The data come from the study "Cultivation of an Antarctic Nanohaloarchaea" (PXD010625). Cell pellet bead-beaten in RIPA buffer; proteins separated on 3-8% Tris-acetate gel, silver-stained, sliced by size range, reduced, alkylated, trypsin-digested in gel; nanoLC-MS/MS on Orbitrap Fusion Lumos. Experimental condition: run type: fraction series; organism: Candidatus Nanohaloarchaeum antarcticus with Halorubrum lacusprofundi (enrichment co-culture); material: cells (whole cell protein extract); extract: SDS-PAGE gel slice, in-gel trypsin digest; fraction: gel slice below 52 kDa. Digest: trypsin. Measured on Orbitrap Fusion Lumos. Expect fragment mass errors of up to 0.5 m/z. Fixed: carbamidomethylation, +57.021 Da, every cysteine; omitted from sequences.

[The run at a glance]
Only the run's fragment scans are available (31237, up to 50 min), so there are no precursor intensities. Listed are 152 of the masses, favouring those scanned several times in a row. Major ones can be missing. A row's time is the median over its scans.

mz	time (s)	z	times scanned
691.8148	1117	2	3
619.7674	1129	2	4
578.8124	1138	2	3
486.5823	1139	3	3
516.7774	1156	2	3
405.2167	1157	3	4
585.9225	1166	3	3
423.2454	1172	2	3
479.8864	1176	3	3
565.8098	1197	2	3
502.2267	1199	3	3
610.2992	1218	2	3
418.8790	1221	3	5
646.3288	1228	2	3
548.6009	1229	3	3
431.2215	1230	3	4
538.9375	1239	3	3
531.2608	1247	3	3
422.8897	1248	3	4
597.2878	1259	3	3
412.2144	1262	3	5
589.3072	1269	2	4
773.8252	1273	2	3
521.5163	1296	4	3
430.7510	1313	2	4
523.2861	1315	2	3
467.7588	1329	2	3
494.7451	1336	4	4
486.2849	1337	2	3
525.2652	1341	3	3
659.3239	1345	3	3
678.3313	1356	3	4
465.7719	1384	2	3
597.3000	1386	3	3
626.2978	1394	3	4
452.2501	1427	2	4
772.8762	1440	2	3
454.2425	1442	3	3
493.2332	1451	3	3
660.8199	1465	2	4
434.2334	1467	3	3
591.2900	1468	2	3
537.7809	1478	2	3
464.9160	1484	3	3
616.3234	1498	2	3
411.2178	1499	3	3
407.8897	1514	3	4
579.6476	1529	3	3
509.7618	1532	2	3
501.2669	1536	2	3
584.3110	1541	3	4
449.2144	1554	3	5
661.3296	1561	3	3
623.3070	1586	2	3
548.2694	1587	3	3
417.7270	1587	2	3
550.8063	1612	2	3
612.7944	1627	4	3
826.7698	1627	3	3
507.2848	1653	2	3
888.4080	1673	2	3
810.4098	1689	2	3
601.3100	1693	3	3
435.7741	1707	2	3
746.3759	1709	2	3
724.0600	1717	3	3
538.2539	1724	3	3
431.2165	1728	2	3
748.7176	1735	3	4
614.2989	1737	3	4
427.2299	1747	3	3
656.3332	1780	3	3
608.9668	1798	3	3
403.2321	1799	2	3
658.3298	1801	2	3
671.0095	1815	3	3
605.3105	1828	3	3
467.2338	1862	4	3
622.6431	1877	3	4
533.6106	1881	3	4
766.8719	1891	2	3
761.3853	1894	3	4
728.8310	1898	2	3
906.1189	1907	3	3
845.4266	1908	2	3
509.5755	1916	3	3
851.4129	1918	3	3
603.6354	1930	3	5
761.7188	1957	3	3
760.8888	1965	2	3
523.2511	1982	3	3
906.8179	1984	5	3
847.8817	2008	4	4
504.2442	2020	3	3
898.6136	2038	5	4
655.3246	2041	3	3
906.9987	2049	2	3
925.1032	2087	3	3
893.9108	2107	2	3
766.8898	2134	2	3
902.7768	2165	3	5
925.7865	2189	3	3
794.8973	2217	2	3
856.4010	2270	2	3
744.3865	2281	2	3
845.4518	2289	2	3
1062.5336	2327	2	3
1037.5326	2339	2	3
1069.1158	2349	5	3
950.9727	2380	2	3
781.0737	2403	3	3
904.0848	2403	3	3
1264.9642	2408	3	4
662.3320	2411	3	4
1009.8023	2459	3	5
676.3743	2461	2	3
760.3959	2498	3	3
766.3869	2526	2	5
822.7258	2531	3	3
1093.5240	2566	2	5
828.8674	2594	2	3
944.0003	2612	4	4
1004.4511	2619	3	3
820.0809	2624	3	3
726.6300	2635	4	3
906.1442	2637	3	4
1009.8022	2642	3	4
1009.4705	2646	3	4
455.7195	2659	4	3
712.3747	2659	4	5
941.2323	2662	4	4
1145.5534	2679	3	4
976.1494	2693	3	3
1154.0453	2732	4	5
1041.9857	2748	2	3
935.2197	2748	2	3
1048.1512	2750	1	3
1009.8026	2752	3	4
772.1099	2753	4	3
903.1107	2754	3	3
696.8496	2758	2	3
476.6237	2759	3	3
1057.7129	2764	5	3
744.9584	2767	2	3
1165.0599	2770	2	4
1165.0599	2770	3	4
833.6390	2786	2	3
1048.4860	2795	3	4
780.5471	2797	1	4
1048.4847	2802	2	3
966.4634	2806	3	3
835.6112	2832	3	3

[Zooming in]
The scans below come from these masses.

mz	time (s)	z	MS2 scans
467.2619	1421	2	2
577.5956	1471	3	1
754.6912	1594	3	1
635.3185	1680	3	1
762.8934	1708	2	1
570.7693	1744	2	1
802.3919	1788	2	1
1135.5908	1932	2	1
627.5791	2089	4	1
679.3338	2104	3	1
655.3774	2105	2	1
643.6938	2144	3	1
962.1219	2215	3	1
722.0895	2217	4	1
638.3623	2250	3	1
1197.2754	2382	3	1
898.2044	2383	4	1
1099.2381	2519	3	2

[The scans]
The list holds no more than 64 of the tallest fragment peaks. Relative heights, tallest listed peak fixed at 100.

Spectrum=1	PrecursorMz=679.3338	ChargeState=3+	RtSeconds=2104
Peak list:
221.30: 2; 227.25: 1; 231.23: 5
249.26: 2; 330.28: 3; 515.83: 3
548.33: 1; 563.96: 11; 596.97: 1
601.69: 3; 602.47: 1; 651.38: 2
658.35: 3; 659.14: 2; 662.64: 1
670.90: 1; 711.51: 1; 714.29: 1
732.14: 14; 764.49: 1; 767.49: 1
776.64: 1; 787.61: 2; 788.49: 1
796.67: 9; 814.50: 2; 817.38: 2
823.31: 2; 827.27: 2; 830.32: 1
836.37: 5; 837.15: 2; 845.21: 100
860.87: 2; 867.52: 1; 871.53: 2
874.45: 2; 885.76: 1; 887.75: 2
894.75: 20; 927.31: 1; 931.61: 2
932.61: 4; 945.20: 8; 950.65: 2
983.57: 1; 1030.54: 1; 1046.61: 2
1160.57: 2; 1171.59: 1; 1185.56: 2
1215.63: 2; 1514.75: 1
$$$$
Fragment assignments:
| m/z | ion |
|---|---|
| 845.21 | y14++ or b14++ |
| 894.75 | y15++ |
| 732.14 | y12++ |
| 563.96 | y14+++ |
| 796.67 | y13++ |
| 945.20 | y16++ |
| 515.83 | y8++ |
| 658.35 | y11++ |
| 601.69 | y10++ |
| 249.26 | b2 |
| 787.61 | y13-H2O++ |
| 1185.56 | y10-NH3 |
ID: FTVPEFLGDRYYSNTAR - almost certain

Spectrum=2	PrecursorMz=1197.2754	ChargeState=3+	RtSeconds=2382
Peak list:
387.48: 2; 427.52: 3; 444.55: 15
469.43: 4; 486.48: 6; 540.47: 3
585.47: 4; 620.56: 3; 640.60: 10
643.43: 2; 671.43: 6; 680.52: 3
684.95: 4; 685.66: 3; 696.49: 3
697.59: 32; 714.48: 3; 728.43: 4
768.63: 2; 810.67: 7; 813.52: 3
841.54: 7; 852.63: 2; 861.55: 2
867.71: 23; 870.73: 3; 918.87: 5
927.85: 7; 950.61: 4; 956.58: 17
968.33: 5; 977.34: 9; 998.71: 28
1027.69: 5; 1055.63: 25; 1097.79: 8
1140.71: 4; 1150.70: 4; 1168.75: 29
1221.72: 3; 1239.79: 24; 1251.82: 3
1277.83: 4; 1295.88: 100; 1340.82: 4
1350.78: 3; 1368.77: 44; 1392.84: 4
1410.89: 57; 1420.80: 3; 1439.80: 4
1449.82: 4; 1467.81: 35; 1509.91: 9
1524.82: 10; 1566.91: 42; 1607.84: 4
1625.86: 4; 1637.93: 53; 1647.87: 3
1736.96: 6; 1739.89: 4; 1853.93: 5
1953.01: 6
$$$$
Fragment assignments:
| m/z | ion |
|---|---|
| 1295.88 | y13 |
| 1410.89 | y14 |
| 1637.93 | y17 |
| 1368.77 | b13 |
| 1566.91 | y16 |
| 1467.81 | b14 |
| 697.59 | y7 |
| 1168.75 | b11 |
| 998.71 | y10 |
| 1055.63 | b10 |
| 1239.79 | b12 |
| 867.71 | y9 |
| 956.58 | b9 |
| 444.55 | y4 |
| 640.60 | y6 |
| 1524.82 | b15 |
| 1509.91 | y15 |
| 977.34 | b19++ |
| 1097.79 | y11 |
| 841.54 | b8 |
| 927.85 | b18++ |
| 810.67 | y8 |
| 1736.96 | y18 |
| 1953.01 | b19 |
| 671.43 | b6 |
| 1853.93 | b18 |
| 1340.82 | a13 |
| 684.95 | b13++ |
| 1277.83 | y13-H2O |
| 1625.86 | b16 |
| 1150.70 | b11-H2O |
| 1739.89 | b17 |
| 728.43 | b7 |
| 1607.84 | b16-H2O |
| 1140.71 | a11 |
| 1392.84 | y14-H2O |
| 1449.82 | b14-H2O |
| 1350.78 | b13-H2O |
| 1221.72 | b12-H2O |
| 620.56 | b12++ |
| 870.73 | b17++ |
| 680.52 | y7-NH3 |
| 643.43 | a6 |
ID: AFAEDHGLDVLAEVGTNNVAGVDPTVMGIGPVPATR - almost certain

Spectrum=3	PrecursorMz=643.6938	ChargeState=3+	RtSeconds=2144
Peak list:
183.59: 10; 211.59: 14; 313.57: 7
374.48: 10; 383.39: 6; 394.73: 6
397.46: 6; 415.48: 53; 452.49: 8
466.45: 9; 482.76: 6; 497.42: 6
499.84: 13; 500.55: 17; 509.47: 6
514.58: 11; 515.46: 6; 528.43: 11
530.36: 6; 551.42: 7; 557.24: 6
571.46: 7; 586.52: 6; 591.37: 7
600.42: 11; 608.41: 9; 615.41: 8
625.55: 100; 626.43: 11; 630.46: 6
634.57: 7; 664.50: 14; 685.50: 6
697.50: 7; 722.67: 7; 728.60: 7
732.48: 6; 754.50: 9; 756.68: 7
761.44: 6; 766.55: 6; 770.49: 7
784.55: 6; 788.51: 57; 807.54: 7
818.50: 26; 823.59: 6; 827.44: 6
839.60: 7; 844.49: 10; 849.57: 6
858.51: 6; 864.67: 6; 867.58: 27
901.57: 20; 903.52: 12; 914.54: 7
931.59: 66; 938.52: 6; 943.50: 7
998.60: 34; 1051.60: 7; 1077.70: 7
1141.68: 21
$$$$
Fragment assignments:
| m/z | ion |
|---|---|
| 625.55 | y7 |
| 931.59 | b9 |
| 788.51 | y8 |
| 415.48 | y5 |
| 998.60 | y10 |
| 818.50 | b8 |
| 1141.68 | b11 |
| 901.57 | y9 |
| 664.50 | b6 |
| 499.84 | y10++ |
| 626.43 | y7 13C |
| 528.43 | y6 |
| 844.49 | y17++ |
| 466.45 | b9++ |
| 608.41 | y7-NH3 |
| 571.46 | b11++ |
| 914.54 | b9-NH3 |
| 770.49 | y8-H2O |
| 761.44 | b7 |
ID: LKGM(ox)FAPGLPLYPLPGGGK - almost certain

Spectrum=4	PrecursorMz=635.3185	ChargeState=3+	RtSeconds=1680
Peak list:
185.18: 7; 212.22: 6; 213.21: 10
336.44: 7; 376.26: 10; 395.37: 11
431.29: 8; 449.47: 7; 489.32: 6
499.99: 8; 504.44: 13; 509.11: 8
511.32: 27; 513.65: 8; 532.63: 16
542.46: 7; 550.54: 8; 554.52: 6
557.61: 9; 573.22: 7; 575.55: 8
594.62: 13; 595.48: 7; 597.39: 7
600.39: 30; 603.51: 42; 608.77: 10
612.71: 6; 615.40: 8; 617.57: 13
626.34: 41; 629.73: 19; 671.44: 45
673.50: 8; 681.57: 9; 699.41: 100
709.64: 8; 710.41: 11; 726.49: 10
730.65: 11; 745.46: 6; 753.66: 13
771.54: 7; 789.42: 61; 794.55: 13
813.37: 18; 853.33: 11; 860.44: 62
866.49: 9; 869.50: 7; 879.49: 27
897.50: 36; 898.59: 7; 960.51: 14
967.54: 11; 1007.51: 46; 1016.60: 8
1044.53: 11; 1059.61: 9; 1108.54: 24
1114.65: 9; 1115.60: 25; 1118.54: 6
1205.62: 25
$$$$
Fragment assignments:
| m/z | ion |
|---|---|
| 699.41 | b7 |
| 860.44 | y8 |
| 789.42 | y7 |
| 1007.51 | y9 |
| 671.44 | a7 |
| 603.51 | y11++ |
| 626.34 | y6 |
| 897.50 | b9 |
| 600.39 | b6 |
| 511.32 | y5 |
| 1205.62 | y11 |
| 1115.60 | b11 |
| 1108.54 | y10 |
| 629.73 | parent-H2O+++ |
| 504.44 | y9++ |
| 794.55 | b15++ |
| 1044.53 | b10 |
| 395.37 | y7++ |
| 681.57 | y13++ |
| 449.47 | b9++ |
| 898.59 | b9 13C |
ID: ERGVTGVPTFAYDGHAAR - almost certain

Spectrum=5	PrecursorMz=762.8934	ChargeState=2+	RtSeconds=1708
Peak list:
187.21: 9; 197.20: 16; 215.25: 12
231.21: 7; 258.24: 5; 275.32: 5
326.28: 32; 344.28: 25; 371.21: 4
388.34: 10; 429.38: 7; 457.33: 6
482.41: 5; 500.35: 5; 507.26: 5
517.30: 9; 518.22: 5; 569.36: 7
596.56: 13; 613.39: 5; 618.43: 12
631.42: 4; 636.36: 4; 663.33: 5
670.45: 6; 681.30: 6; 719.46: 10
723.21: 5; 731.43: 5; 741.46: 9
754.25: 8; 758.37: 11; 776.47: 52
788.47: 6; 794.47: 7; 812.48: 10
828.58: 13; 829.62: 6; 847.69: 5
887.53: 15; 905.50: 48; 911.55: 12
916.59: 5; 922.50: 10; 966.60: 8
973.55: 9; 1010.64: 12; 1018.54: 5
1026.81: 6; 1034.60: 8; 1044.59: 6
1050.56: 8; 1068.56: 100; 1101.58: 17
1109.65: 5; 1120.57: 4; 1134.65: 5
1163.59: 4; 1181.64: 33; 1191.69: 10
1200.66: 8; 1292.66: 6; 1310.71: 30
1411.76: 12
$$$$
Fragment assignments:
| m/z | ion |
|---|---|
| 1068.56 | y9 |
| 776.47 | y7 |
| 905.50 | y8 |
| 1181.64 | y10 |
| 326.28 | b3-H2O |
| 1310.71 | y11 |
| 344.28 | b3 |
| 197.20 | b2-H2O |
| 887.53 | y8-H2O |
| 215.25 | b2 |
| 1411.76 | y12 |
| 618.43 | y5 |
| 758.37 | y7-H2O |
| 388.34 | y3 |
| 719.46 | y6 |
| 517.30 | y4 |
| 187.21 | a2 |
| 1050.56 | y9-H2O |
| 429.38 | a4 |
| 457.33 | b4 |
| 788.47 | b7-H2O |
| 1292.66 | y11-H2O |
| 275.32 | y2 |
| 258.24 | y2-NH3 |
| 731.43 | b6-H2O |
| 500.35 | y4-NH3 |
| 1109.65 | a10 |
| 371.21 | y3-NH3 |
| 1120.57 | b10-NH3 |
| 1163.59 | y10-H2O |
ID: ITEIYEGTTEIQK - almost certain

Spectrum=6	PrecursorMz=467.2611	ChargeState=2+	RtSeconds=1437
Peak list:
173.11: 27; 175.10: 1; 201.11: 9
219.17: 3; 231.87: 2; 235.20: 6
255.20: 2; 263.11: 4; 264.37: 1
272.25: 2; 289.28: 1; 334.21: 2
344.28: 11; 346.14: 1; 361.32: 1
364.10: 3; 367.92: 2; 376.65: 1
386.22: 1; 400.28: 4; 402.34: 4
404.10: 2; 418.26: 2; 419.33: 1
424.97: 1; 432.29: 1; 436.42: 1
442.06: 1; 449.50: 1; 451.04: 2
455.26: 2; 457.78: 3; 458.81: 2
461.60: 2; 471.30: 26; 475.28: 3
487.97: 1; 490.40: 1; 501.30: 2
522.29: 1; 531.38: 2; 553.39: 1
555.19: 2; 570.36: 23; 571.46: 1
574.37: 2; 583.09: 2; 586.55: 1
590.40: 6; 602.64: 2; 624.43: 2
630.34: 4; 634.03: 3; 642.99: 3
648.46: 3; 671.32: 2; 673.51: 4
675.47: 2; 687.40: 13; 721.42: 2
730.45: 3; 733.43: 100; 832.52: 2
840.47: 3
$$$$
Fragment assignments:
| m/z | ion |
|---|---|
| 733.43 | y6 |
| 173.11 | a2 |
| 471.30 | y4 |
| 570.36 | y5 |
| 201.11 | b2 |
| 400.28 | y3 |
| 364.10 | b3 |
| 272.25 | y2 |
| 255.20 | y2-NH3 |
| 571.46 | y5 13C |
ID: TVYVAQPR - almost certain

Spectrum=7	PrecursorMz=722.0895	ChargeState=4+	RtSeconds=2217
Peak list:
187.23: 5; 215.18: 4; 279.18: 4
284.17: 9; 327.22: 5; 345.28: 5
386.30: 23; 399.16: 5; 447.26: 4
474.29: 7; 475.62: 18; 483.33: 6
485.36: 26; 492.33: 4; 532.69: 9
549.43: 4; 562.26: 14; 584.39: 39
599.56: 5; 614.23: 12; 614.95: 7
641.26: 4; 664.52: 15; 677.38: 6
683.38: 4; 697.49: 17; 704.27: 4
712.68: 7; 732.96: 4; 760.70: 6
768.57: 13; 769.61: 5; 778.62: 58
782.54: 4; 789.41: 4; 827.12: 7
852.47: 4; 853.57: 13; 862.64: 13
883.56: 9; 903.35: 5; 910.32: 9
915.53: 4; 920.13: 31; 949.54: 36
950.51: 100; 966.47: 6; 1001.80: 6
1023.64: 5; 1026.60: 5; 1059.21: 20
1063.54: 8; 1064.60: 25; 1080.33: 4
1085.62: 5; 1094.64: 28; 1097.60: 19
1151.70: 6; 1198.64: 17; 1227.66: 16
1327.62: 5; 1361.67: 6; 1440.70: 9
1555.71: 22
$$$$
Fragment assignments:
| m/z | ion |
|---|---|
| 778.62 | b14++ |
| 584.39 | y6 |
| 920.13 | b17++ |
| 1094.64 | b20++ |
| 485.36 | y5 |
| 386.30 | y4 |
| 1555.71 | b14 |
| 1059.21 | b19++ |
| 1198.64 | b11 |
| 697.49 | y7 |
| 664.52 | b12++ |
| 768.57 | y8 |
| 862.64 | b16++ |
| 1440.70 | b13 |
| 883.56 | y9 |
| 827.12 | b15++ |
| 1085.62 | b20-H2O++ |
| 769.61 | y8 13C |
| 1327.62 | b12 |
| 215.18 | y2-NH3 |
| 641.26 | b6 |
ID: GHDFALTHGFDEIDPADYDALVVPGGR as its M+1 isotope - highly likely

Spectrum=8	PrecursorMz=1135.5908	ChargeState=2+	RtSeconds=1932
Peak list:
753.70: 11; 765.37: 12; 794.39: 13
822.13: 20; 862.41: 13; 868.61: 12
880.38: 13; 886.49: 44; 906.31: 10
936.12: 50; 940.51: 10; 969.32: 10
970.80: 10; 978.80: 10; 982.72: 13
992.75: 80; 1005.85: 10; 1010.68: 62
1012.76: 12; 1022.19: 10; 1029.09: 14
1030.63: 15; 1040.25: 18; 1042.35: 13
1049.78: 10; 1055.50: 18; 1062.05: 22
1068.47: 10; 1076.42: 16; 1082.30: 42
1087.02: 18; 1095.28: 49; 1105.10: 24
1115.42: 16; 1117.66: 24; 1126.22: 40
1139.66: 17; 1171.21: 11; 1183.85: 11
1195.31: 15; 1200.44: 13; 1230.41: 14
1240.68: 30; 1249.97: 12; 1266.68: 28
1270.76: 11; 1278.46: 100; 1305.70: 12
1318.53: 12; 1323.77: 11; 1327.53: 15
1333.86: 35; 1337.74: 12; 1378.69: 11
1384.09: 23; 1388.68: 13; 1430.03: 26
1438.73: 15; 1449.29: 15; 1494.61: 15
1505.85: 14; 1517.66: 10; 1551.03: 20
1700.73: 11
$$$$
Fragment assignments: none
ID: unassigned

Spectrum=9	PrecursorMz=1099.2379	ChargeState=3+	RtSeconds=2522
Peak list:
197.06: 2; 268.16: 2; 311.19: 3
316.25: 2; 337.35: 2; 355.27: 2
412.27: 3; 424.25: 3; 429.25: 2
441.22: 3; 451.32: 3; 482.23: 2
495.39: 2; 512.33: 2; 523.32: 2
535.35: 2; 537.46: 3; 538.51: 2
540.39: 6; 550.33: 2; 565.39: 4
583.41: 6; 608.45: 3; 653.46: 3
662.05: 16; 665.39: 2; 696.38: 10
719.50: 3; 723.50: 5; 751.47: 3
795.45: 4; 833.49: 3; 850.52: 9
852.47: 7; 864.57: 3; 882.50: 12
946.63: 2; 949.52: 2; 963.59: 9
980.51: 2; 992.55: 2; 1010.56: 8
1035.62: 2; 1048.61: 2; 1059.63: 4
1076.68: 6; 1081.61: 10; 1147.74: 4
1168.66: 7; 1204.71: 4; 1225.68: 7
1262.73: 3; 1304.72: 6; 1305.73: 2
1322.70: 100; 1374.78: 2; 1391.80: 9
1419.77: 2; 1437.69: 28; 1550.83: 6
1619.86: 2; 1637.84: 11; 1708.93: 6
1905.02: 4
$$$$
Fragment assignments:
| m/z | ion |
|---|---|
| 1322.70 | y12 |
| 1437.69 | y13 |
| 662.05 | y12++ |
| 882.50 | y7 |
| 1637.84 | y15 |
| 696.38 | y5 |
| 1081.61 | y9 |
| 1391.80 | b13 |
| 850.52 | b8 |
| 963.59 | b9 |
| 1010.56 | y8 |
| 1225.68 | y11 |
| 1168.66 | y10 |
| 1708.93 | y16 |
| 1550.83 | y14 |
| 1304.72 | y12-H2O |
| 540.39 | b5 |
| 1076.68 | b10 |
| 723.50 | a7 |
| 1147.74 | b11 |
| 795.45 | y6 |
| 1905.02 | y18 |
| 565.39 | y4 |
| 1059.63 | b10-NH3 |
| 1262.73 | b12 |
| 719.50 | y13++ |
| 833.49 | b8-NH3 |
| 751.47 | b7 |
| 412.27 | b4 |
| 451.32 | y3 |
| 992.55 | y8-H2O |
| 946.63 | b9-NH3 |
| 512.33 | a5 |
| 1419.77 | y13-H2O |
| 1305.73 | y12-H2O 13C |
ID: ALVQQPNVLLADEPVASLDPGSAQSVMNYLR - almost certain

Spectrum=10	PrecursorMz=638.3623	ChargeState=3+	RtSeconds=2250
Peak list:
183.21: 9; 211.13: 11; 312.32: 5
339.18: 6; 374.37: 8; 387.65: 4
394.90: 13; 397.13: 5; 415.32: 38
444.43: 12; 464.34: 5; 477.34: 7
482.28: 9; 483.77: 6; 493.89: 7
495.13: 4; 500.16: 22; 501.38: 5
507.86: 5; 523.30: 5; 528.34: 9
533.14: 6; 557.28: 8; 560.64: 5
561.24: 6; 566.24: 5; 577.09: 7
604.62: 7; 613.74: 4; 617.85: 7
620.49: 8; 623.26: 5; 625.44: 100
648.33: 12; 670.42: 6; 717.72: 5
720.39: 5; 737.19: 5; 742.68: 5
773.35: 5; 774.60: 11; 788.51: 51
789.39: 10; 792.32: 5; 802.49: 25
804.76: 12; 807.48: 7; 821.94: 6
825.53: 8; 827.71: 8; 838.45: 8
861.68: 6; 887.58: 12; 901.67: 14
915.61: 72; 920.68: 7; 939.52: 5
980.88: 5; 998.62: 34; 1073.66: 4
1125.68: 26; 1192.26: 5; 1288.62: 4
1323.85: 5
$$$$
Relative to scan 3, the neutral mass is about 15.99 Da lighter. Recurring here: that scan's y5, y6, y7, y8, y9, y10 and y10++. Shifted by that mass: scan 3's b6 to 648.33, b8 to 802.49, b9 to 915.61, b11 to 1125.68.
Fragment assignments:
| m/z | ion |
|---|---|
| 625.44 | y7 |
| 915.61 | b9 |
| 788.51 | y8 |
| 415.32 | y5 |
| 998.62 | y10 |
| 1125.68 | b11 |
| 802.49 | b8 |
| 500.16 | y10++ |
| 901.67 | y9 |
| 394.90 | y8++ |
| 887.58 | a9 |
| 648.33 | b6 |
| 789.39 | y8 13C |
| 528.34 | y6 |
| 742.68 | y15++ |
| 1288.62 | b12 |
ID: LKGMFAPGLPLYPLPGGGK - almost certain

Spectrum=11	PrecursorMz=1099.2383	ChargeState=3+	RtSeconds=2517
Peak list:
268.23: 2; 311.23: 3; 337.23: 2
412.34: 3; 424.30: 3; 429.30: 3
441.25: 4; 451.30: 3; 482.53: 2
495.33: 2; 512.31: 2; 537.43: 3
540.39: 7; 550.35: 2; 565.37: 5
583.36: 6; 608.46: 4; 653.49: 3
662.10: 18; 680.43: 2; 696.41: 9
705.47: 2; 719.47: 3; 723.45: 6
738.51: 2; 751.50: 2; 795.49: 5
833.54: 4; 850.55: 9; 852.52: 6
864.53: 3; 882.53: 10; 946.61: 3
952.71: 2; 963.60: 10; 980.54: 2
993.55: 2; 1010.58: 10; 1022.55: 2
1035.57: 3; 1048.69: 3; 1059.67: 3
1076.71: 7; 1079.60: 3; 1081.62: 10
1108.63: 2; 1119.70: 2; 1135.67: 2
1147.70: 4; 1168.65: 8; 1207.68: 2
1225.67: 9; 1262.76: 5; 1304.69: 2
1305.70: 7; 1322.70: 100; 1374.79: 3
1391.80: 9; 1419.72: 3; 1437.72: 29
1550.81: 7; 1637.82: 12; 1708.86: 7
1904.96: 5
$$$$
Same precursor as scan 9 and at about the same time. The peaks in common include that scan's y12, y12++, y13, y13++, y14, y15, y16 and y18.
Fragment assignments:
| m/z | ion |
|---|---|
| 1322.70 | y12 |
| 1437.72 | y13 |
| 662.10 | y12++ |
| 1637.82 | y15 |
| 1010.58 | y8 |
| 1081.62 | y9 |
| 882.53 | y7 |
| 963.60 | b9 |
| 850.55 | b8 |
| 1391.80 | b13 |
| 1225.67 | y11 |
| 696.41 | y5 |
| 1168.65 | y10 |
| 1305.70 | y12-NH3 |
| 1708.86 | y16 |
| 1076.71 | b10 |
| 540.39 | b5 |
| 1550.81 | y14 |
| 723.45 | a7 |
| 565.37 | y4 |
| 1904.96 | y18 |
| 795.49 | y6 |
| 1262.76 | b12 |
| 1147.70 | b11 |
| 833.54 | b8-NH3 |
| 946.61 | b9-NH3 |
| 1419.72 | y13-H2O |
| 1048.69 | a10 |
| 1059.67 | b10-NH3 |
| 1374.79 | b13-NH3 |
| 412.34 | b4 |
| 451.30 | y3 |
| 719.47 | y13++ |
| 993.55 | y8-NH3 |
| 1119.70 | a11 |
| 751.50 | b7 |
| 1304.69 | y12-H2O |
ID: ALVQQPNVLLADEPVASLDPGSAQSVMNYLR - almost certain

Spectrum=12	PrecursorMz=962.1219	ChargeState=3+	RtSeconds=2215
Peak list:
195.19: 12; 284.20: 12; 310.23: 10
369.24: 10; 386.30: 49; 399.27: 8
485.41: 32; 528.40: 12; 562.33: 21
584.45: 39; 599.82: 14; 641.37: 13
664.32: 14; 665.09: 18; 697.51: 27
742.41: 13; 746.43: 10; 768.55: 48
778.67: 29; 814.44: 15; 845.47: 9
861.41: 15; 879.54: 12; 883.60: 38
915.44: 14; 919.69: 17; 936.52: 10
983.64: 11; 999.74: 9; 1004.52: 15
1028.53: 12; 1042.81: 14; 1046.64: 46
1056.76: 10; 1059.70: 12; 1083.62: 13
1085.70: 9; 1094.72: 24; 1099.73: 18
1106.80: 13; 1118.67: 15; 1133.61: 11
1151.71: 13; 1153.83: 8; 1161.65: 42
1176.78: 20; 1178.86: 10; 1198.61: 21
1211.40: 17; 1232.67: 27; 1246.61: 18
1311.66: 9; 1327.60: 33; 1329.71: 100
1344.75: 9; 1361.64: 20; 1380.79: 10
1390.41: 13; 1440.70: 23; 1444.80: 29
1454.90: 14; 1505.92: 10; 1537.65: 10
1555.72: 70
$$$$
Fragment assignments:
| m/z | ion |
|---|---|
| 1329.71 | y13 |
| 1555.72 | b14 |
| 386.30 | y4 |
| 768.55 | y8 |
| 1046.64 | y10 |
| 1161.65 | y11 |
| 584.45 | y6 |
| 883.60 | y9 |
| 1327.60 | b12 |
| 485.41 | y5 |
| 1444.80 | y14 |
| 778.67 | b14++ |
| 1232.67 | y12 |
| 697.51 | y7 |
| 1094.72 | b20++ |
| 1440.70 | b13 |
| 1198.61 | b11 |
| 861.41 | b8-H2O |
| 599.82 | b11++ |
| 664.32 | b12++ |
| 1083.62 | b10 |
| 742.41 | b7 |
| 641.37 | b6 |
| 528.40 | b5 |
| 1028.53 | y10-H2O |
| 195.19 | b2 |
| 879.54 | b8 |
| 936.52 | b9 |
| 310.23 | b3 |
| 369.24 | y4-NH3 |
| 1085.70 | b20-H2O++ |
ID: GHDFALTHGFDEIDPADYDALVVPGGR - almost certain

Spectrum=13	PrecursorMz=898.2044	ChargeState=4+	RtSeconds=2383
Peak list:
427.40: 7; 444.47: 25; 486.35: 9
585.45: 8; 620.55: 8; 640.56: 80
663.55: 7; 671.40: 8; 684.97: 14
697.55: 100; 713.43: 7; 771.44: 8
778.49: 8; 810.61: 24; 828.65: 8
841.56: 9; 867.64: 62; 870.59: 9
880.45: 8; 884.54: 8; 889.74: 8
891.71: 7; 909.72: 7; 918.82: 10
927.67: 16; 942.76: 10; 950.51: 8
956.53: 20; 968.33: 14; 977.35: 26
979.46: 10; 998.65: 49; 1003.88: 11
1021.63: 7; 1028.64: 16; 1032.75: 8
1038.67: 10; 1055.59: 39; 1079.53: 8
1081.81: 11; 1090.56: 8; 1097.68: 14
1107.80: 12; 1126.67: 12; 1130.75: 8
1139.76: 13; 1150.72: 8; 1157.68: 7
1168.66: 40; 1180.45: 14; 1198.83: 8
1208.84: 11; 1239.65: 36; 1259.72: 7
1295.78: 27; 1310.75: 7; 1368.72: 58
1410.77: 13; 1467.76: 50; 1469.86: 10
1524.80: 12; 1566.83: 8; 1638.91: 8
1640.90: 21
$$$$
Same neutral mass as scan 2, in a different charge state and at about the same time. Shared peaks include that scan's y7, y8, y9, y10, y11, y13, y14 and y16.
Fragment assignments:
| m/z | ion |
|---|---|
| 697.55 | y7 |
| 640.56 | y6 |
| 867.64 | y9 |
| 1368.72 | b13 |
| 1467.76 | b14 |
| 998.65 | y10 |
| 1168.66 | b11 |
| 1055.59 | b10 |
| 1239.65 | b12 |
| 1295.78 | y13 |
| 977.35 | b19++ |
| 444.47 | y4 |
| 810.61 | y8 |
| 956.53 | b9 |
| 927.67 | b18++ |
| 684.97 | b13++ |
| 1097.68 | y11 |
| 1410.77 | y14 |
| 1524.80 | b15 |
| 1081.81 | b22-H2O++ |
| 841.56 | b8 |
| 870.59 | b17++ |
| 671.40 | b6 |
| 1150.72 | b11-H2O |
| 1090.56 | b22++ |
| 620.55 | b12++ |
| 1198.83 | y12 |
| 1566.83 | y16 |
| 427.40 | y4-NH3 |
ID: AFAEDHGLDVLAEVGTNNVAGVDPTVMGIGPVPATR - almost certain

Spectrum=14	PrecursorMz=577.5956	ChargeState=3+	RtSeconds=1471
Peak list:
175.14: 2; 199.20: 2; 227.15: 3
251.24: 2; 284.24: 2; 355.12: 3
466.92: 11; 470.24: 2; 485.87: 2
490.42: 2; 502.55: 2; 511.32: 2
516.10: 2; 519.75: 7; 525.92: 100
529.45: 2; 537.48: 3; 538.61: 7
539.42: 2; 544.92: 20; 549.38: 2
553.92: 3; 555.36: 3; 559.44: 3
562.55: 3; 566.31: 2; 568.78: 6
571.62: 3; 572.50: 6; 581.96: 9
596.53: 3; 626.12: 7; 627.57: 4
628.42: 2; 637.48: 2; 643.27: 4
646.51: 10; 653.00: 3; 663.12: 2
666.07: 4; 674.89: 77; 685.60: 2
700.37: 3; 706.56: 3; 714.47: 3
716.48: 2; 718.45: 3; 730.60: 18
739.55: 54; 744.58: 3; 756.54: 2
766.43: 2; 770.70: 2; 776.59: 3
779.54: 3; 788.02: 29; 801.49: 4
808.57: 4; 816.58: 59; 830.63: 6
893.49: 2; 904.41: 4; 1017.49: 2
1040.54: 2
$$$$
Fragment assignments:
| m/z | ion |
|---|---|
| 525.92 | y13+++ |
| 674.89 | y11++ |
| 816.58 | y14++ |
| 739.55 | y12++ |
| 788.02 | y13++ |
| 544.92 | y14+++ |
| 730.60 | y12-H2O++ |
| 466.92 | y7++ |
| 646.51 | y10++ or y4 |
| 581.96 | y9++ |
| 700.37 | y5-NH3 |
| 714.47 | b13++ |
| 175.14 | y1 |
ID: VGPEGEDDQSARWER - almost certain

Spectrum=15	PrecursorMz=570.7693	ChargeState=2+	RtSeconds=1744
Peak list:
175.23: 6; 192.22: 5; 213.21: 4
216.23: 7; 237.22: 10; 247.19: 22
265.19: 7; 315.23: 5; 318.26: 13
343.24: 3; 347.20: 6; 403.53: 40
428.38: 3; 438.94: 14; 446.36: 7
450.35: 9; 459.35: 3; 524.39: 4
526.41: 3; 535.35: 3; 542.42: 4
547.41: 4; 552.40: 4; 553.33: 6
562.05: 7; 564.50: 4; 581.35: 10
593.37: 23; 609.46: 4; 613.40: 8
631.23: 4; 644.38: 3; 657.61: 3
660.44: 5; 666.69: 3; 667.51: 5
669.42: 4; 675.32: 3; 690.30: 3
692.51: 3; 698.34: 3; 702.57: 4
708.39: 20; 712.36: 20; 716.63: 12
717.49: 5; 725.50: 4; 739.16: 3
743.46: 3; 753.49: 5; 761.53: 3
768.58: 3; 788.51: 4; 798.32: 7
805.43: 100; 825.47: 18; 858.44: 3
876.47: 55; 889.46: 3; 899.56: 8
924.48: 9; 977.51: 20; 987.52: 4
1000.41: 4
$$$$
Fragment assignments:
| m/z | ion |
|---|---|
| 805.43 | y7 |
| 876.47 | y8 |
| 403.53 | y7++ |
| 593.37 | y5 |
| 247.19 | b2-H2O |
| 977.51 | y9 |
| 708.39 | y6 |
| 438.94 | y8++ |
| 318.26 | b3-H2O |
| 237.22 | a2 |
| 265.19 | b2 |
| 446.36 | y4 |
| 347.20 | y3 |
| 175.23 | y1 |
| 788.51 | y7-NH3 |
| 858.44 | y8-H2O |
| 690.30 | y6-H2O |
| 428.38 | y4-H2O |
ID: YTAPDFVGDR - almost certain

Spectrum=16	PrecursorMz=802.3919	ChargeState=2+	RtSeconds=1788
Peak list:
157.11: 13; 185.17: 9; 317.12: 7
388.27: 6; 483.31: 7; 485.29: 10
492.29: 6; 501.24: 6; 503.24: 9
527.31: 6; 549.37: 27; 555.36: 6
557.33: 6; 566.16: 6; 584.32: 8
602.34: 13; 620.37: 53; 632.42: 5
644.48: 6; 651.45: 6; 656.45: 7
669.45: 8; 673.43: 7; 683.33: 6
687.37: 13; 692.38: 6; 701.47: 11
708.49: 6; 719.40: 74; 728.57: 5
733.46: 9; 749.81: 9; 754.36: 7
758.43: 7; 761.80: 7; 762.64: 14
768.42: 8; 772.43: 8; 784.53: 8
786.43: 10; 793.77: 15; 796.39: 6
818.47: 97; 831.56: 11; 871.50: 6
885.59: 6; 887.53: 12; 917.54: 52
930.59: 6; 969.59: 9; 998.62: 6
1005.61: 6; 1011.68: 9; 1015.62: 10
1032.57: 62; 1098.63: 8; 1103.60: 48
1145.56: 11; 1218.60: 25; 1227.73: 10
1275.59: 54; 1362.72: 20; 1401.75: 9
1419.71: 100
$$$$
Fragment assignments: none
ID: unassigned

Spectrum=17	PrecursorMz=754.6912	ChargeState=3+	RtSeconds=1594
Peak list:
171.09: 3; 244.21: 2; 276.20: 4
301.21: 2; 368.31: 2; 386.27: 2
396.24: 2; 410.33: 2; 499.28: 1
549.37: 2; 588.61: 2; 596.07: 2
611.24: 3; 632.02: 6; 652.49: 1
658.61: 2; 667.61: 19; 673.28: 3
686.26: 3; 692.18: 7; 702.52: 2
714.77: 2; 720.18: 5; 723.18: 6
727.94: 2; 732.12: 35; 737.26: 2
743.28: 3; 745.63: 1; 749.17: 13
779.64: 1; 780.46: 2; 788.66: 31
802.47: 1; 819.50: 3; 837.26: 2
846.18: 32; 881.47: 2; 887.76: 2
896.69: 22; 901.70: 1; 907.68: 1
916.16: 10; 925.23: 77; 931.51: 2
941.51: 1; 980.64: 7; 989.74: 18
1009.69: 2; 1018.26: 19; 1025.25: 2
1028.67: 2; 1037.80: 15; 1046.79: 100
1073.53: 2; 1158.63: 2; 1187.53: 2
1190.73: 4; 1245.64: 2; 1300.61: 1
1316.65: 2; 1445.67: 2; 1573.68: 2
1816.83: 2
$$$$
Fragment assignments:
| m/z | ion |
|---|---|
| 1046.79 | y20++ |
| 925.23 | y17++ |
| 732.12 | y13++ |
| 846.18 | y15++ |
| 788.66 | y14++ |
| 896.69 | y16++ |
| 667.61 | y12++ |
| 1018.26 | y19++ |
| 989.74 | y18++ |
| 1037.80 | y20-H2O++ |
| 749.17 | parent-H2O+++ |
| 916.16 | y17-H2O++ |
| 980.64 | y18-H2O++ |
| 632.02 | y11++ |
| 276.20 | y2 |
| 171.09 | b2 |
| 819.50 | y7 |
| 931.51 | y8-NH3 |
| 386.27 | a5 |
| 1245.64 | y11-NH3 |
| 1316.65 | y12-NH3 |
ID: GIGGEGTDIEASNIENRGSETR - almost certain

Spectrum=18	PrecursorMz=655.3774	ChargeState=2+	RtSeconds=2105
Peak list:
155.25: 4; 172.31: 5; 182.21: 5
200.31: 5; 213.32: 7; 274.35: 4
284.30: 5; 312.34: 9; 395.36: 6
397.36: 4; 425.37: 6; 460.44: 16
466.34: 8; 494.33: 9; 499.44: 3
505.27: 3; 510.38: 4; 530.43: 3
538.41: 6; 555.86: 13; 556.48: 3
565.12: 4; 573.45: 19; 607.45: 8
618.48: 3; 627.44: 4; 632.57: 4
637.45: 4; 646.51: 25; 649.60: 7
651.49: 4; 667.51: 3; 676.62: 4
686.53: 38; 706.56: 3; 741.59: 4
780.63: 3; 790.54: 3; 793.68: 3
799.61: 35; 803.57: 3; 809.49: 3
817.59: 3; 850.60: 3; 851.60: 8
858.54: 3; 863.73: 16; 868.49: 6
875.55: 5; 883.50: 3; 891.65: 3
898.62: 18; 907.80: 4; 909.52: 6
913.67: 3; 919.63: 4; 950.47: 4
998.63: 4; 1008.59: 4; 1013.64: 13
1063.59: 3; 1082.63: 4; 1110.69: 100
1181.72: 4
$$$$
Fragment assignments:
| m/z | ion |
|---|---|
| 1110.69 | y10 |
| 686.53 | y6 |
| 799.61 | y7 |
| 646.51 | parent-H2O++ |
| 573.45 | y5 |
| 898.62 | y8 |
| 460.44 | y4 |
| 1013.64 | y9 |
| 555.86 | y10++ |
| 494.33 | b5-NH3 |
| 607.45 | b6-NH3 |
| 395.36 | b4-NH3 |
| 182.21 | b2-H2O |
| 172.31 | a2 |
| 200.31 | b2 |
| 274.35 | y2 |
| 1181.72 | y11 |
| 850.60 | b8 |
ID: QAPDVILIGEVR - almost certain

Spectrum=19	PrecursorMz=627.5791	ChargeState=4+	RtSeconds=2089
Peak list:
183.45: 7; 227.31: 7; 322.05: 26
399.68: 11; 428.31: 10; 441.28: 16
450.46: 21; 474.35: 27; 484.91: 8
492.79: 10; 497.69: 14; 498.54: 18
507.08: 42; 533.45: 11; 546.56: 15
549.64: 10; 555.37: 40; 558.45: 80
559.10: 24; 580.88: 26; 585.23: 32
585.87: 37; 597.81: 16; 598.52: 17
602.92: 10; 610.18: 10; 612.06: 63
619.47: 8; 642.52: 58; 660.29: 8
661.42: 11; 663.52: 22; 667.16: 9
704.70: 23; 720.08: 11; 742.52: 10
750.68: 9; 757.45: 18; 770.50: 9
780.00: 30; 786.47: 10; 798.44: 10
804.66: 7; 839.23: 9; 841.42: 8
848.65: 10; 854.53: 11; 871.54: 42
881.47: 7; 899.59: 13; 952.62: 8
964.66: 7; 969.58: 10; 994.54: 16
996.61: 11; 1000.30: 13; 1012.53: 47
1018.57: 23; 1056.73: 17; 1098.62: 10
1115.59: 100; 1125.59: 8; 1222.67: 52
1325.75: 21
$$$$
Fragment assignments:
| m/z | ion |
|---|---|
| 1115.59 | y10 |
| 558.45 | y10++ |
| 642.52 | y6 |
| 1012.53 | y18++ |
| 871.54 | y8 |
| 780.00 | y21+++ |
| 1018.57 | y9 |
| 704.70 | y19+++ |
| 663.52 | y12++ |
| 1325.75 | y12 |
| 757.45 | y7 |
| 720.08 | y13++ |
| 1098.62 | y10-NH3 |
| 602.92 | y16+++ |
| 770.50 | y14++ |
| 839.23 | y15++ |
| 484.91 | b9++ |
ID: GIPESFAEHTLPIPFNDPQAAKK - almost certain

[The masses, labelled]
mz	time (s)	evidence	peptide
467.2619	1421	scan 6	TVYVAQPR
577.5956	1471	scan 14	VGPEGEDDQSARWER
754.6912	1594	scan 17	GIGGEGTDIEASNIENRGSETR
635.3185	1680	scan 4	ERGVTGVPTFAYDGHAAR
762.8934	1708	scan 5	ITEIYEGTTEIQK
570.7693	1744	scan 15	YTAPDFVGDR
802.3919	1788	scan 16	unassigned
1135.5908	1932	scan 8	unassigned
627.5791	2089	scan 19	GIPESFAEHTLPIPFNDPQAAKK
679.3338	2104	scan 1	FTVPEFLGDRYYSNTAR
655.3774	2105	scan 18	QAPDVILIGEVR
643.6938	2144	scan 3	LKGM(ox)FAPGLPLYPLPGGGK
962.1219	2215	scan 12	GHDFALTHGFDEIDPADYDALVVPGGR
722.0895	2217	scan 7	GHDFALTHGFDEIDPADYDALVVPGGR as its M+1 isotope
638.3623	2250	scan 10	LKGMFAPGLPLYPLPGGGK
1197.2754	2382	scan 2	AFAEDHGLDVLAEVGTNNVAGVDPTVMGIGPVPATR
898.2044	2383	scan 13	AFAEDHGLDVLAEVGTNNVAGVDPTVMGIGPVPATR
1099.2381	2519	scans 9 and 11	ALVQQPNVLLADEPVASLDPGSAQSVMNYLR